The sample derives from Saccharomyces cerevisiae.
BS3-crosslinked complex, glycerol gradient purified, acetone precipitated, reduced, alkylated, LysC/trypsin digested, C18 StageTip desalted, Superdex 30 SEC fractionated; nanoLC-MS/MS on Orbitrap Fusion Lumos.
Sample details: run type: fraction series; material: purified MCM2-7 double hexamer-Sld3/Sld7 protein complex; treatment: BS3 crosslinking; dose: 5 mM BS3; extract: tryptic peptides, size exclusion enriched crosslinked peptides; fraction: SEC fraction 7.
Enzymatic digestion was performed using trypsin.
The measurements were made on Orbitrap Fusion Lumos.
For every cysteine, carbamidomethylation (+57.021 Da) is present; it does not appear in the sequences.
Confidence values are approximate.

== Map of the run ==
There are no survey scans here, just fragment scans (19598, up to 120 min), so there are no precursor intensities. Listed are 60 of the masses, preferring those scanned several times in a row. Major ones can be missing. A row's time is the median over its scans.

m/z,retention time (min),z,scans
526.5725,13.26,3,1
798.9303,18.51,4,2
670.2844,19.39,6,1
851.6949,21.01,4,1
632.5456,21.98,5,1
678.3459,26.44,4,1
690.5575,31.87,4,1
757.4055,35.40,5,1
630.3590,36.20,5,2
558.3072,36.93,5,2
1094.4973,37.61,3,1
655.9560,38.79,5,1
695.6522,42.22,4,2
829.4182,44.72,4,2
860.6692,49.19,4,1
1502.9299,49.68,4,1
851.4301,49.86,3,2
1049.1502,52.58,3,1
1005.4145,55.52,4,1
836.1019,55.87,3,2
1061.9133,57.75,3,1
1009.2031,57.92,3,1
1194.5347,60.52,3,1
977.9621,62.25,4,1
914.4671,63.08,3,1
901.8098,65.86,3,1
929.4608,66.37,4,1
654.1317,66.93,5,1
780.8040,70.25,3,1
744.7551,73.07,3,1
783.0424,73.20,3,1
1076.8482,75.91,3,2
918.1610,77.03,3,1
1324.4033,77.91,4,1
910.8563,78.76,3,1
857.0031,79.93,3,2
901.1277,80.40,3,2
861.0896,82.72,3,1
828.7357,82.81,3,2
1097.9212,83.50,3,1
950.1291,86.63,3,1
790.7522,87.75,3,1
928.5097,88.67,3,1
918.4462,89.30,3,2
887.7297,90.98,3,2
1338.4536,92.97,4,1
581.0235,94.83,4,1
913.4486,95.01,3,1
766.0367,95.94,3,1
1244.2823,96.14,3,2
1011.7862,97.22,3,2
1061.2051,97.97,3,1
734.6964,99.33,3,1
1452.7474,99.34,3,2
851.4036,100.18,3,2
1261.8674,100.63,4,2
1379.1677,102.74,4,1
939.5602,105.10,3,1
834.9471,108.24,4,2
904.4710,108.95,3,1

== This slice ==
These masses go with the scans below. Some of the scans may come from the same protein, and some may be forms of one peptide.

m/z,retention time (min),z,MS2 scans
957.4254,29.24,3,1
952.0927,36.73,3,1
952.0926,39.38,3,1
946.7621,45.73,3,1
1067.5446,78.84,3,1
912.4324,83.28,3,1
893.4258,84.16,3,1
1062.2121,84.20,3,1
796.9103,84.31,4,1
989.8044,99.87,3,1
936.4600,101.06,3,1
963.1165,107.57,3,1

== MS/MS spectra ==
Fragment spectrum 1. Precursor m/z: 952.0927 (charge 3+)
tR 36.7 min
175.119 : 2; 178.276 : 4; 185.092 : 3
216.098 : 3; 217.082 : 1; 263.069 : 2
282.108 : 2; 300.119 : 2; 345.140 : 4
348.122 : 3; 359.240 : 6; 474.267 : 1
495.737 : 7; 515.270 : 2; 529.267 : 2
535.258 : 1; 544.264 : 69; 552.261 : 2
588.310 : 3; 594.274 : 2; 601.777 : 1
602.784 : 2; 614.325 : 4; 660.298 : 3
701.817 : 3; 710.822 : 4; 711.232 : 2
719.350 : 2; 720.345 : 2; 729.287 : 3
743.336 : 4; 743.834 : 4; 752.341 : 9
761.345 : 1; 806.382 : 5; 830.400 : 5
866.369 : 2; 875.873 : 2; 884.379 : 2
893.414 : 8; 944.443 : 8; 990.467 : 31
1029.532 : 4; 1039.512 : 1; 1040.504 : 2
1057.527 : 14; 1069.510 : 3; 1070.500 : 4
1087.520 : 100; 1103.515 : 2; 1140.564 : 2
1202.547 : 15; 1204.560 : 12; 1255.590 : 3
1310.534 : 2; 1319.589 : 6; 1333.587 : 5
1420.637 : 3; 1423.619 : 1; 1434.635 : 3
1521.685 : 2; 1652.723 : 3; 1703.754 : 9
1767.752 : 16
Possible identities:
- TNEIRSENLM(ox)DTTMDPPSSMNDALR (prob. 99%)
Peak annotations:
175.119 → y1
185.092 → int PS
216.098 → b2
217.082 → int SE
263.069 → int M(ox)D
345.140 → b3
348.122 → int TMD
359.240 → y3
474.267 → y4
495.737 → y9++
529.267 → b9++
535.258 → y10-H2O++
544.264 → y10++
588.310 → y5
594.274 → b10-NH3++
601.777 → y11++
602.784 → b10++
614.325 → b5
660.298 → b11++
701.817 → b12-H2O++
710.822 → b12++
719.350 → y6
752.341 → b13-H2O++
761.345 → b13++
806.382 → y7
830.400 → b7
875.873 → b15-NH3++
884.379 → b15++
893.414 → y8
944.443 → b8
990.467 → y9
1029.532 → a9
1039.512 → b9-H2O
1040.504 → b9-NH3
1057.527 → b9
1069.510 → y10-H2O
1070.500 → y10-NH3
1087.520 → y10
1140.564 → b10-CH4SO
1202.547 → y11
1204.560 → b10
1255.590 → b11-CH4SO
1319.589 → b11
1333.587 → y12
1420.637 → b12
1434.635 → y13
1521.685 → b13
1652.723 → b14
1703.754 → b15-CH4SO
1767.752 → b15

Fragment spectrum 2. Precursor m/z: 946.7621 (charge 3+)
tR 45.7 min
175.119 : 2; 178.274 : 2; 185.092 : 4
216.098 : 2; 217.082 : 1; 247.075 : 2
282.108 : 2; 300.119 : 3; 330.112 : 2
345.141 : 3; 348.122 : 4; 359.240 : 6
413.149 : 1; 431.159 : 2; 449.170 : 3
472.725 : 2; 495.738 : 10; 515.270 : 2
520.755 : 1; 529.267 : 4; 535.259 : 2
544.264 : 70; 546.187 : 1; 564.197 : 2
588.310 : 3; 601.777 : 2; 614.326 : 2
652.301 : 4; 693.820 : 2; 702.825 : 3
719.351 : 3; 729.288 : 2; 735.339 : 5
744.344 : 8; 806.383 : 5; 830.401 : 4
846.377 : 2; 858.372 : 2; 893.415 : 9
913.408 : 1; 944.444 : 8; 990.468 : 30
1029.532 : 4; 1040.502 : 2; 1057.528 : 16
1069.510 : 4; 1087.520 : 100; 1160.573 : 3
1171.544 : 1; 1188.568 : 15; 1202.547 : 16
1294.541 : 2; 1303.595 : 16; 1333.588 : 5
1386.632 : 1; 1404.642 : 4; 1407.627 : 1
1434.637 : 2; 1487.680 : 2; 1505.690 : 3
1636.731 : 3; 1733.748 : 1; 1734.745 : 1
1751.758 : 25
Relative to scan 1, this peptide measures about 15.99 Da lighter. Recurring here: that scan's y9, y9++, y10, y10++, y11, y11++, y12 and y13. Moved by the same mass, divided by the ion's charge: that scan's b10 to 1188.568, b11 to 1303.595, b11++ to 652.301, b12 to 1404.642, b12++ to 702.825.
Possible identities:
- TNEIRSENLMDTTMDPPSSMNDALR (prob. 99%)
Peak annotations:
175.119 → y1
185.092 → int PS
216.098 → b2
217.082 → int SE
247.075 → int MD
330.112 → int MDT-H2O
345.141 → b3
348.122 → int MDT
359.240 → y3
449.170 → int MDTT
472.725 → b8++
495.738 → y9++
520.755 → b9-NH3++
529.267 → b9++
535.259 → y10-H2O++
544.264 → y10++
588.310 → y5
601.777 → y11++
614.326 → b5
652.301 → b11++
693.820 → b12-H2O++
702.825 → b12++
719.351 → y6
744.344 → b13-H2O++
806.383 → y7
830.401 → b7
893.415 → y8
944.444 → b8
990.468 → y9
1029.532 → a9
1040.502 → b9-NH3
1057.528 → b9
1069.510 → y10-H2O
1087.520 → y10
1160.573 → a10
1171.544 → b10-NH3
1188.568 → b10
1202.547 → y11
1303.595 → b11
1333.588 → y12
1386.632 → b12-H2O
1404.642 → b12
1434.637 → y13
1487.680 → b13-H2O
1505.690 → b13
1636.731 → b14
1733.748 → b15-H2O
1734.745 → b15-NH3
1751.758 → b15

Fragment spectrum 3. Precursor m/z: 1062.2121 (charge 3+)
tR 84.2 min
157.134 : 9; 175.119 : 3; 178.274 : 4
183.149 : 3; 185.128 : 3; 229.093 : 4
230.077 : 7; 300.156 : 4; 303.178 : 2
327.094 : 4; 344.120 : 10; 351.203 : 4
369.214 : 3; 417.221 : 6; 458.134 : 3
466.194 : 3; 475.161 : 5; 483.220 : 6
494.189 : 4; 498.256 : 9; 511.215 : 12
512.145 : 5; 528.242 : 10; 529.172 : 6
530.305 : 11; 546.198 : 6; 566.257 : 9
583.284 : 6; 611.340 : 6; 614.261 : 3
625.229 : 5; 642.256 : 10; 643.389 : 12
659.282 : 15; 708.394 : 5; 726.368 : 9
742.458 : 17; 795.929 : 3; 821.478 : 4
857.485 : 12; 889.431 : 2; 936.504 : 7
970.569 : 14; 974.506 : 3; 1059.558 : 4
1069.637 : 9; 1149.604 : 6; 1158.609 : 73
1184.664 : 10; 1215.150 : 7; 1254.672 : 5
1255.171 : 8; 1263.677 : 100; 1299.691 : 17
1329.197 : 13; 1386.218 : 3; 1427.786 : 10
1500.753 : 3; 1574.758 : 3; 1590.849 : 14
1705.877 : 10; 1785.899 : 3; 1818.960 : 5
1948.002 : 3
Possible identities:
- AIDNNMPLPTK(ac)EIDYKDDVLDVILNQR (prob. 90%)
Peak annotations:
157.134 → a2
175.119 → y1
185.128 → b2
229.093 → int NN
230.077 → int DN
300.156 → b3
303.178 → y2
344.120 → int DNN
351.203 → int PTK(ac)-H2O
369.214 → int PTK(ac)
417.221 → y3
475.161 → int DNNM
498.256 → int PTK(ac)E
511.215 → b5-NH3
528.242 → b5
530.305 → y4
611.340 → int PTK(ac)EI
642.256 → b6-NH3
643.389 → y5
659.282 → b6
708.394 → int PLPTK(ac)E
726.368 → int PTK(ac)EID
742.458 → y6
795.929 → y13++
857.485 → y7
970.569 → y8
974.506 → y16++
1059.558 → y17++
1069.637 → y9
1149.604 → y19-H2O++
1158.609 → y19++
1184.664 → y10
1215.150 → y20++
1254.672 → y21-H2O++
1255.171 → y21-NH3++
1263.677 → y21++
1299.691 → y11
1329.197 → y22++
1386.218 → y23++
1427.786 → y12
1500.753 → y25++
1590.849 → y13
1705.877 → y14
1818.960 → y15
1948.002 → y16

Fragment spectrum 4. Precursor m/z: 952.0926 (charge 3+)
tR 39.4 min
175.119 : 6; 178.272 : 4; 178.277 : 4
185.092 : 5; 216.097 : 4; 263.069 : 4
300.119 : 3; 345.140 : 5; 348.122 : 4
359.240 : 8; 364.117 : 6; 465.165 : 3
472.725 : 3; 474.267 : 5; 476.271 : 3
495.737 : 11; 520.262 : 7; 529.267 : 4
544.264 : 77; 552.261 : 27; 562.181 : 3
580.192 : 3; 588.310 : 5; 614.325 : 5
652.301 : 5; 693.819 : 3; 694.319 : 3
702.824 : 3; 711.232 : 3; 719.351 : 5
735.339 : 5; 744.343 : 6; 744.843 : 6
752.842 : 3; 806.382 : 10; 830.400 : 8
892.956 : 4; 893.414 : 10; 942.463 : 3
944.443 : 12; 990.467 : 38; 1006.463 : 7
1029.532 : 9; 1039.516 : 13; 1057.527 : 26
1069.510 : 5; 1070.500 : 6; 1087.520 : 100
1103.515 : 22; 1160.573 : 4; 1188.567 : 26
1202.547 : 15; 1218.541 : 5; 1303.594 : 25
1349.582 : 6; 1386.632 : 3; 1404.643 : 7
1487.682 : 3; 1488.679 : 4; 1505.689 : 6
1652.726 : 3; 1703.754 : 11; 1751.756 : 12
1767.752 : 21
Same precursor as scan 1, but 3 min later. A modification may sit on another residue here, which would move the fragments between the two sites. Shared peaks include scan 1's y6, y7, y8, y9, y9++, y10, y10++ and y11.
Possible identities:
- TNEIRSENLMDTTM(ox)DPPSSMNDALR (prob. 99%)
Peak annotations:
175.119 → y1
185.092 → int PS
216.097 → b2
263.069 → int M(ox)D
345.140 → b3
348.122 → int MDT
359.240 → y3
364.117 → int TM(ox)D
465.165 → int DTTM(ox)
472.725 → b8++
474.267 → y4
495.737 → y9++
520.262 → b9-H2O++
529.267 → b9++
544.264 → y10++
588.310 → y5
614.325 → b5
652.301 → b11++
693.819 → b12-H2O++
694.319 → b12-H2O++ isotope
702.824 → b12++
719.351 → y6
744.343 → b13-H2O++
744.843 → b13-H2O++ isotope
806.382 → y7
830.400 → b7
893.414 → y8
944.443 → b8
990.467 → y9
1029.532 → a9
1039.516 → b9-H2O
1057.527 → b9
1069.510 → y10-H2O
1070.500 → y10-NH3
1087.520 → y10
1160.573 → a10
1188.567 → b10
1202.547 → y11
1303.594 → b11
1349.582 → y12
1386.632 → b12-H2O
1404.643 → b12
1487.682 → b13-H2O
1488.679 → b13-H2O isotope
1505.689 → b13
1652.726 → b14
1703.754 → b15-CH4SO
1767.752 → b15

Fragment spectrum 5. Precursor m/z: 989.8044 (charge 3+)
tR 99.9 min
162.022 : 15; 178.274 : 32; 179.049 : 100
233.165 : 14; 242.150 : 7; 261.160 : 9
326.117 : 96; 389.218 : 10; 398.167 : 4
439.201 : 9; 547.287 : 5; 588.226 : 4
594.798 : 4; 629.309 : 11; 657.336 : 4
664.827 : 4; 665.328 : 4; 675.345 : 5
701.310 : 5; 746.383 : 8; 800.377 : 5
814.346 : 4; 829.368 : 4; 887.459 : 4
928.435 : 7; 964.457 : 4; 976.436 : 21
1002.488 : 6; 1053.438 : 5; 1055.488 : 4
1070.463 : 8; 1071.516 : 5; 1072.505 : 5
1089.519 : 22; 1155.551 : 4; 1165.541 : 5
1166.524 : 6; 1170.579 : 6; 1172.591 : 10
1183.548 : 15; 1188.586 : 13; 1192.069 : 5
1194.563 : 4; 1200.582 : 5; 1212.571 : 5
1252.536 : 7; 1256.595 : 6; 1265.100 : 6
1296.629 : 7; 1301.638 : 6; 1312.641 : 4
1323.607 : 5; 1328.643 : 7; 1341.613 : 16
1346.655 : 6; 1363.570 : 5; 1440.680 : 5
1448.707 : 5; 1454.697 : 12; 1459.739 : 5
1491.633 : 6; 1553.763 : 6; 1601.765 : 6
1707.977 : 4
Possible identities:
- FLQGTQADDLVSAIQQNANHFTELFC (prob. 99%)
Peak annotations:
179.049 → y1
233.165 → a2
242.150 → int LQ
261.160 → b2
326.117 → y2
389.218 → b3
439.201 → y3
547.287 → b5
657.336 → b6-H2O
675.345 → b6
746.383 → b7
976.436 → b9
1071.516 → b10-H2O
1089.519 → b10
1170.579 → b11-H2O
1188.586 → b11
1192.069 → b22-NH3++
1200.582 → b22++
1252.536 → y10
1256.595 → b23-NH3++
1265.100 → b23++
1312.641 → b24-H2O++
1328.643 → b13-H2O
1346.655 → b13
1363.570 → y11-NH3
1459.739 → b14
1491.633 → y12-NH3

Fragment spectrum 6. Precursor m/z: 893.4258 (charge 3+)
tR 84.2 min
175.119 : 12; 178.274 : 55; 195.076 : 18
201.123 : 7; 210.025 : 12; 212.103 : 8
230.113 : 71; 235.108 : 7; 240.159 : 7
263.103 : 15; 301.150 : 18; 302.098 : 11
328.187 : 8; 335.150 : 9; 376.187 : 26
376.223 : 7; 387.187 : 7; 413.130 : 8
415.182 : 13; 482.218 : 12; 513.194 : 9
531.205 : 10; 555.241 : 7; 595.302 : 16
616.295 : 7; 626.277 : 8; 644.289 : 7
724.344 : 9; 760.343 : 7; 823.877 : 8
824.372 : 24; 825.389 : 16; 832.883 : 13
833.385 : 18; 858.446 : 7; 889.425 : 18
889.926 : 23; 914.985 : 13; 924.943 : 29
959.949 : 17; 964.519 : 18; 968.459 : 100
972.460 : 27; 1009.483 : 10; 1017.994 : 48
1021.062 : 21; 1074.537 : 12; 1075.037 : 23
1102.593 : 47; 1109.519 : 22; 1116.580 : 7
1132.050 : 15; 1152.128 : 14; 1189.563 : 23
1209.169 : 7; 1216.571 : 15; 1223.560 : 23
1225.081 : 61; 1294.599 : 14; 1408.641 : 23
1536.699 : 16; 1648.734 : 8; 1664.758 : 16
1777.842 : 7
Possible identities:
- TQADDLVSAIQQNANHFTELFCR (prob. 99%)
Peak annotations:
175.119 → y1
212.103 → b2-H2O
230.113 → b2
301.150 → b3
302.098 → int ADD
328.187 → int DLV
335.150 → y2
415.182 → int ADDL
482.218 → y3
513.194 → b5-H2O
531.205 → b5
595.302 → y4
616.295 → a6
626.277 → b6-H2O
644.289 → b6
724.344 → y5
760.343 → y12-NH3++
823.877 → y13-H2O++
824.372 → y13-NH3++
825.389 → y6
832.883 → y13++
833.385 → y13++ isotope
889.425 → y14++
889.926 → y14++ isotope
924.943 → y15++
959.949 → y16-NH3++
968.459 → y16++
972.460 → y7
1009.483 → y17-NH3++
1017.994 → y17++
1074.537 → y18++
1075.037 → y18++ isotope
1109.519 → y8
1132.050 → y19++
1189.563 → y20++
1216.571 → y21-NH3++
1223.560 → y9
1225.081 → y21++
1294.599 → y10
1408.641 → y11
1536.699 → y12
1664.758 → y13
1777.842 → y14

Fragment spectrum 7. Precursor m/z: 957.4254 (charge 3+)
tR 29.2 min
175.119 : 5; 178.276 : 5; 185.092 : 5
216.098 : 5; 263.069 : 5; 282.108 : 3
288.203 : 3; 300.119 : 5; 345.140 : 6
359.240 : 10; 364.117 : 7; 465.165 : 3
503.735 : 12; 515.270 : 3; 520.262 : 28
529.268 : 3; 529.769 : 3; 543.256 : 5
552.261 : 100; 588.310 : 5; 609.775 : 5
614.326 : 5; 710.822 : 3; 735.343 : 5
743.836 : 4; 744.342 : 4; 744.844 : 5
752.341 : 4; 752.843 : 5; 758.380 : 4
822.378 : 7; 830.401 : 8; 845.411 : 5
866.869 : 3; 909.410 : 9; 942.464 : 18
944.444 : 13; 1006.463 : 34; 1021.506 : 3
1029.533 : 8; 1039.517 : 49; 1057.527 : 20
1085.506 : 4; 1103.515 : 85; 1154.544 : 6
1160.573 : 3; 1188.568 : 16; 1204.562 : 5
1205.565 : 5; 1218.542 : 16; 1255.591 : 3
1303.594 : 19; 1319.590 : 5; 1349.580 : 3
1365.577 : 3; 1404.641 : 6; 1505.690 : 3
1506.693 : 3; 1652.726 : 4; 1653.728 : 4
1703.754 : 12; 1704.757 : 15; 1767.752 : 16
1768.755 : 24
Compared with scan 1, this peptide measures about 16.00 Da heavier. Recurring here: scan 1's b8, b9, b9++, b14, b15, y1, y3 and y5. Shifted by that mass, divided by the ion's charge: scan 1's y6 to 735.343, y7 to 822.378, y8 to 909.410, y9 to 1006.463, y9++ to 503.735.
Possible identities:
- TNEIRSENLMDTTM(ox)DPPSSM(ox)NDALR (prob. 95%)
- TNEIRSENLM(ox)DTTMDPPSSM(ox)NDALR (prob. 5%)
The peaks do not settle the modification site.
Peak annotations for the leading candidate:
175.119 → y1
185.092 → int PS
216.098 → b2
263.069 → int M(ox)D
288.203 → y2
345.140 → b3
359.240 → y3
364.117 → int TM(ox)D
465.165 → int DTTM(ox)
503.735 → y9++
520.262 → b9-H2O++
529.268 → b9++
529.769 → b9++ isotope
543.256 → y10-H2O++
552.261 → y10++
588.310 → y5
609.775 → y11++
614.326 → b5
735.343 → y6
744.342 → b13-H2O++
744.844 → b13-H2O++ isotope
758.380 → y7-CH4SO
822.378 → y7
830.401 → b7
845.411 → y8-CH4SO
909.410 → y8
942.464 → y9-CH4SO
944.444 → b8
1006.463 → y9
1029.533 → a9
1039.517 → b9-H2O
1057.527 → b9
1085.506 → y10-H2O
1103.515 → y10
1154.544 → y11-CH4SO
1160.573 → a10
1188.568 → b10
1218.542 → y11
1303.594 → b11
1365.577 → y12
1404.641 → b12
1505.690 → b13
1506.693 → b13 isotope
1652.726 → b14
1653.728 → b14 isotope
1703.754 → b15-CH4SO
1704.757 → b15-CH4SO isotope
1767.752 → b15
1768.755 → b15 isotope

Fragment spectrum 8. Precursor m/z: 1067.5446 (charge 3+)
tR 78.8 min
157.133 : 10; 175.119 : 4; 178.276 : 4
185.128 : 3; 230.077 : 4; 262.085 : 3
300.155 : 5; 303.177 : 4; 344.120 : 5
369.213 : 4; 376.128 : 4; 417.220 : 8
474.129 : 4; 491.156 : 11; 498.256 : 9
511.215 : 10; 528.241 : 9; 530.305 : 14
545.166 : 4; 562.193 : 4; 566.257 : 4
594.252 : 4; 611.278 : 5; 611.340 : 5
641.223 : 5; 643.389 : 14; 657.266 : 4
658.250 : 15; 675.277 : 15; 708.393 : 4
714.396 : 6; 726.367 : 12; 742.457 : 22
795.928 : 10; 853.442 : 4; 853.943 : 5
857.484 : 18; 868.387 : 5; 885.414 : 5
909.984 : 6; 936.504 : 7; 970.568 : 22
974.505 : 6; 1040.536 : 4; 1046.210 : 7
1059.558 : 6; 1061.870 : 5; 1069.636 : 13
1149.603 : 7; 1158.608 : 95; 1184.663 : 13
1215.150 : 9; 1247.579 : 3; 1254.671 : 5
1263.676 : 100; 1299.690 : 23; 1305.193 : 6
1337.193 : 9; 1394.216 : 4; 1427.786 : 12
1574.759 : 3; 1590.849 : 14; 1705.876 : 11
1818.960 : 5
Against scan 3, the neutral mass is about 16.00 Da heavier. The peaks in common include scan 3's y13++, y14, y15, y16++, y17++, y19++, y20++ and y21++. Shifted by that mass, divided by the ion's charge: scan 3's b6 to 675.277, y22++ to 1337.193, y23++ to 1394.216.
Possible identities:
- AIDNNM(ox)PLPTK(ac)EIDYKDDVLDVILNQR (prob. 90%)
Peak annotations:
157.133 → a2
175.119 → y1
185.128 → b2
230.077 → int DN
262.085 → int NM(ox)
300.155 → b3
303.177 → y2
344.120 → int DNN
369.213 → int PTK(ac)
376.128 → int NNM(ox)
417.220 → y3
491.156 → int DNNM(ox)
498.256 → int PTK(ac)E
511.215 → b5-NH3
528.241 → b5
530.305 → y4
611.278 → b6-CH4SO
611.340 → int PTK(ac)EI
643.389 → y5
657.266 → b6-H2O
658.250 → b6-NH3
675.277 → b6
708.393 → int PLPTK(ac)E
714.396 → y12++
726.367 → int PTK(ac)EID
742.457 → y6
795.928 → y13++
853.442 → y14++
853.943 → y14++ isotope
857.484 → y7
868.387 → b8-NH3
885.414 → b8
909.984 → y15++
970.568 → y8
974.505 → y16++
1046.210 → parent-CH4SO+++
1059.558 → y17++
1061.870 → parent-NH3+++
1069.636 → y9
1149.603 → y19-H2O++
1158.608 → y19++
1184.663 → y10
1215.150 → y20++
1254.671 → y21-H2O++
1263.676 → y21++
1299.690 → y11
1305.193 → y22-CH4SO++
1337.193 → y22++
1394.216 → y23++
1427.786 → y12
1590.849 → y13
1705.876 → y14
1818.960 → y15

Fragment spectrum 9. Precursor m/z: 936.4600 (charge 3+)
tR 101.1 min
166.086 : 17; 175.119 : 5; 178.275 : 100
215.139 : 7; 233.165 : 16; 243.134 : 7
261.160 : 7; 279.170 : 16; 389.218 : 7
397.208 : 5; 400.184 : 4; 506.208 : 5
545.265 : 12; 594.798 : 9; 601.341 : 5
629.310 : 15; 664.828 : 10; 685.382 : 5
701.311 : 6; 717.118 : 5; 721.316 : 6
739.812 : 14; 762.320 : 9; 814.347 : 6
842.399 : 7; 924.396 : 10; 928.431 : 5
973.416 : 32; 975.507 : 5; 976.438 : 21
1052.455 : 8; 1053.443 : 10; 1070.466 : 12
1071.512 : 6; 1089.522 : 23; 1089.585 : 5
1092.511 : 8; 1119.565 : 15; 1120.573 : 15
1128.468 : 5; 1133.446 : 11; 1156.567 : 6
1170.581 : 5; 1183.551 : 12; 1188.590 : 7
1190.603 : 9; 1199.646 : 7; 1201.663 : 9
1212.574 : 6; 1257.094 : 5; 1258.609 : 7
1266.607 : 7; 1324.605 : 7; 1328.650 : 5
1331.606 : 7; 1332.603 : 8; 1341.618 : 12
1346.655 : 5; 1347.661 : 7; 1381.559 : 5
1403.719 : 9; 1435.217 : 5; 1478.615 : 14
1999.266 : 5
Relative to scan 5, the neutral mass is about 160.03 Da lighter. Shared peaks include that scan's b2, b3, b9, b10, b11 and b13. Shifted by that mass: scan 5's y2 to 166.086 (y1 here), y3 to 279.170 (y2 here), y10 to 1092.511 (y9 here).
Possible identities:
- FLQGTQADDLVSAIQQNANHFTELF (prob. 90%)
Peak annotations:
166.086 → y1
233.165 → a2
261.160 → b2
279.170 → y2
389.218 → b3
976.438 → b9
1071.512 → b10-H2O
1089.522 → b10
1092.511 → y9
1170.581 → b11-H2O
1188.590 → b11
1328.650 → b13-H2O
1331.606 → y11-NH3
1332.603 → y11-NH3 isotope
1346.655 → b13
1347.661 → b13 isotope

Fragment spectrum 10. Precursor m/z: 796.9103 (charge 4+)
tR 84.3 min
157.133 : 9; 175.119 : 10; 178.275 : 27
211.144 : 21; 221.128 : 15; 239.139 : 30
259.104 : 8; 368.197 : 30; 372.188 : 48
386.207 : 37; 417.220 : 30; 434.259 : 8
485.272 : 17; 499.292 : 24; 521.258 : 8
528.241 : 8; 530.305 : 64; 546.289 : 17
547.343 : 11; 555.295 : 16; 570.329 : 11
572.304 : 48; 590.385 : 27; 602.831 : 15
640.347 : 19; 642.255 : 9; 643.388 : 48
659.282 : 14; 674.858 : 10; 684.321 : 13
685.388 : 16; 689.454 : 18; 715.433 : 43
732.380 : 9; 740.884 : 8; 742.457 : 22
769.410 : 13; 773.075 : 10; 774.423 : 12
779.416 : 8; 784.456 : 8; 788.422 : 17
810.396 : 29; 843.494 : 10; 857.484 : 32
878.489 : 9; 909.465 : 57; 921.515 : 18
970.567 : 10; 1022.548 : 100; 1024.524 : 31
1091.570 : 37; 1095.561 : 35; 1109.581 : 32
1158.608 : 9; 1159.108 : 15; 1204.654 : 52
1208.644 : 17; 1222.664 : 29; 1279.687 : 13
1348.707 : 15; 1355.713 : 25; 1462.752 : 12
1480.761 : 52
Possible identities:
- AIDNNMPLPTKEIDYK(ac)DDVLDVILNQR (prob. 30%)
- AIDNNMPLPTK(ac)EIDYKDDVLDVILNQR (prob. 10%)
- another sequence or form (prob. 60%)
The peaks do not settle the modification site.
Peak annotations for the leading candidate:
157.133 → a2
175.119 → y1
417.220 → y3
528.241 → b5
530.305 → y4
642.255 → b6-NH3
643.388 → y5
659.282 → b6
742.457 → y6
857.484 → y7
970.567 → y8
1158.608 → y19++
1159.108 → y19++ isotope

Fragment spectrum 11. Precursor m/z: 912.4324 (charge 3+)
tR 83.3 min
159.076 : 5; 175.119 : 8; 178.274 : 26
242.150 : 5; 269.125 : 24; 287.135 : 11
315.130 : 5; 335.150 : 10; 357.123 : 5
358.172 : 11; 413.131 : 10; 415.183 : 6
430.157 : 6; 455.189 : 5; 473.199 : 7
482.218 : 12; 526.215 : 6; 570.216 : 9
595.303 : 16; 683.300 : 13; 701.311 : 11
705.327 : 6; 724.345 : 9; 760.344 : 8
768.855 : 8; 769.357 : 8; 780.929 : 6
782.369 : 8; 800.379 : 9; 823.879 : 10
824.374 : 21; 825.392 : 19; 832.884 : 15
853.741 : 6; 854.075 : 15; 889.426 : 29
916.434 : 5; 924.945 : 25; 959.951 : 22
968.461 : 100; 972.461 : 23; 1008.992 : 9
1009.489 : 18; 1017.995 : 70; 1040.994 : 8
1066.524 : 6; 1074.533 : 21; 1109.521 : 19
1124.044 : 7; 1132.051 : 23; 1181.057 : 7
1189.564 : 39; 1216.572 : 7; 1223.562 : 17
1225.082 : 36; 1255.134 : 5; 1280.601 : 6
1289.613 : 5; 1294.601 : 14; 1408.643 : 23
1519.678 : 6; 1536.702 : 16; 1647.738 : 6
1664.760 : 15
Compared with scan 6, the neutral mass is about 57.02 Da heavier. The peaks in common include that scan's y14++, y15++, y16++, y17++, y18++, y19++, y20++ and y21++. Shifted by that mass: that scan's b2 to 287.135 (b3 here), b3 to 358.172 (b4 here), b6 to 701.311 (b7 here).
Possible identities:
- GTQADDLVSAIQQNANHFTELFCR (prob. 99%)
Peak annotations:
159.076 → b2
175.119 → y1
242.150 → int IQ
269.125 → b3-H2O
287.135 → b3
315.130 → int QAD
335.150 → y2
358.172 → b4
415.183 → int ADDL
430.157 → int QADD
455.189 → b5-H2O
473.199 → b5
482.218 → y3
570.216 → b6-H2O
595.303 → y4
683.300 → b7-H2O
701.311 → b7
724.345 → y5
760.344 → y12-NH3++
768.855 → y12++
769.357 → y12++ isotope
782.369 → b8-H2O
800.379 → b8
823.879 → y13-H2O++
824.374 → y13-NH3++
825.392 → y6
832.884 → y13++
889.426 → y14++
916.434 → y15-NH3++
924.945 → y15++
959.951 → y16-NH3++
968.461 → y16++
972.461 → y7
1008.992 → y17-H2O++
1009.489 → y17-NH3++
1017.995 → y17++
1074.533 → y18++
1109.521 → y8
1132.051 → y19++
1181.057 → y20-NH3++
1189.564 → y20++
1216.572 → y21-NH3++
1223.562 → y9
1225.082 → y21++
1280.601 → y22-NH3++
1294.601 → y10
1408.643 → y11
1519.678 → y12-NH3
1536.702 → y12
1647.738 → y13-NH3
1664.760 → y13

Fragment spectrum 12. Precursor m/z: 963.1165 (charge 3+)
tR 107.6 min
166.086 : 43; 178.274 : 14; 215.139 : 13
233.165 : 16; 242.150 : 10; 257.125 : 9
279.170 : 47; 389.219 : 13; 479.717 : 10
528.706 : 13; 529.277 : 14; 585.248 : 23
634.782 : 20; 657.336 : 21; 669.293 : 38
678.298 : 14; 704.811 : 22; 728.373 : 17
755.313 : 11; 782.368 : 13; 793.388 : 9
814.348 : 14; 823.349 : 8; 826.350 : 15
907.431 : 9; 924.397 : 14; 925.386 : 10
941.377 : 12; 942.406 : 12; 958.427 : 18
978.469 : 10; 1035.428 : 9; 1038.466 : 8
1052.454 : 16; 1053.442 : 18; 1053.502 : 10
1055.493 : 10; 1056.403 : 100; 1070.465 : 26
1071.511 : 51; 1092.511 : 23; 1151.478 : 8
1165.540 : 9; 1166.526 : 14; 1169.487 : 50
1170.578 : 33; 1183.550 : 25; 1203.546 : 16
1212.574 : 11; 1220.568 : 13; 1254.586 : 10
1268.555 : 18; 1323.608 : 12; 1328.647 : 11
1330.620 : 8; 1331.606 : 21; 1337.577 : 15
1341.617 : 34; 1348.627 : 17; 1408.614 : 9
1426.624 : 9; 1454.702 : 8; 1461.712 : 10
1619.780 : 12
Relative to scan 9, the neutral mass is about 79.97 Da heavier. Shared peaks include that scan's b3, y1, y2 and y9. Shifted by that mass: that scan's b9 to 1056.403, b10 to 1169.487, b11 to 1268.555, b13 to 1426.624.
Possible identities:
- FLQGT(ph)QADDLVSAIQQNANHFTELF (prob. 99%)
Peak annotations:
166.086 → y1
233.165 → a2
242.150 → int LQ
257.125 → int QQ
279.170 → y2
389.219 → b3
529.277 → b5-H3PO4
657.336 → b6-H3PO4
728.373 → b7-H3PO4
755.313 → b6
793.388 → y6
826.350 → b7
907.431 → y7
941.377 → b8
958.427 → b9-H3PO4
978.469 → y8
1056.403 → b9
1071.511 → b10-H3PO4
1092.511 → y9
1151.478 → b10-H2O
1169.487 → b10
1170.578 → b11-H3PO4
1203.546 → y10-NH3
1220.568 → y10
1268.555 → b11
1328.647 → b13-H3PO4
1330.620 → y11-H2O
1331.606 → y11-NH3
1337.577 → b12-H2O
1348.627 → y11
1408.614 → b13-H2O
1426.624 → b13
1461.712 → y12
1619.780 → y14

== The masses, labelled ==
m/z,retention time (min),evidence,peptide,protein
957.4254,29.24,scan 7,TNEIRSENLMDTTM(ox)DPPSSM(ox)NDALR (site uncertain),MCM7
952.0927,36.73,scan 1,TNEIRSENLM(ox)DTTMDPPSSMNDALR,MCM7
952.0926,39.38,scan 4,TNEIRSENLMDTTM(ox)DPPSSMNDALR,MCM7
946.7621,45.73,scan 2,TNEIRSENLMDTTMDPPSSMNDALR,MCM7
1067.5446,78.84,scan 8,AIDNNM(ox)PLPTK(ac)EIDYKDDVLDVILNQR,MCM7
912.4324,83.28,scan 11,GTQADDLVSAIQQNANHFTELFCR,MCM7
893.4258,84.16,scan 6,TQADDLVSAIQQNANHFTELFCR,MCM7
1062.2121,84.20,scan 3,AIDNNMPLPTK(ac)EIDYKDDVLDVILNQR,MCM7
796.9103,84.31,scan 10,AIDNNMPLPTKEIDYK(ac)DDVLDVILNQR (only a guess),"MCM7, if the peptide is right"
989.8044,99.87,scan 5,FLQGTQADDLVSAIQQNANHFTELFC,MCM7
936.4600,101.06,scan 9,FLQGTQADDLVSAIQQNANHFTELF,MCM7
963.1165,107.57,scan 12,FLQGT(ph)QADDLVSAIQQNANHFTELF,MCM7

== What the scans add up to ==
- Scans 1, 2, 3, 4, 5, 6, 7, 8, 9, 11 and 12: 6 peptides of DNA replication licensing factor MCM7 (MCM7, P38132). These scans cover residues 93-146 and 158-182 of its 845 residues. Scan 10 may belong here too.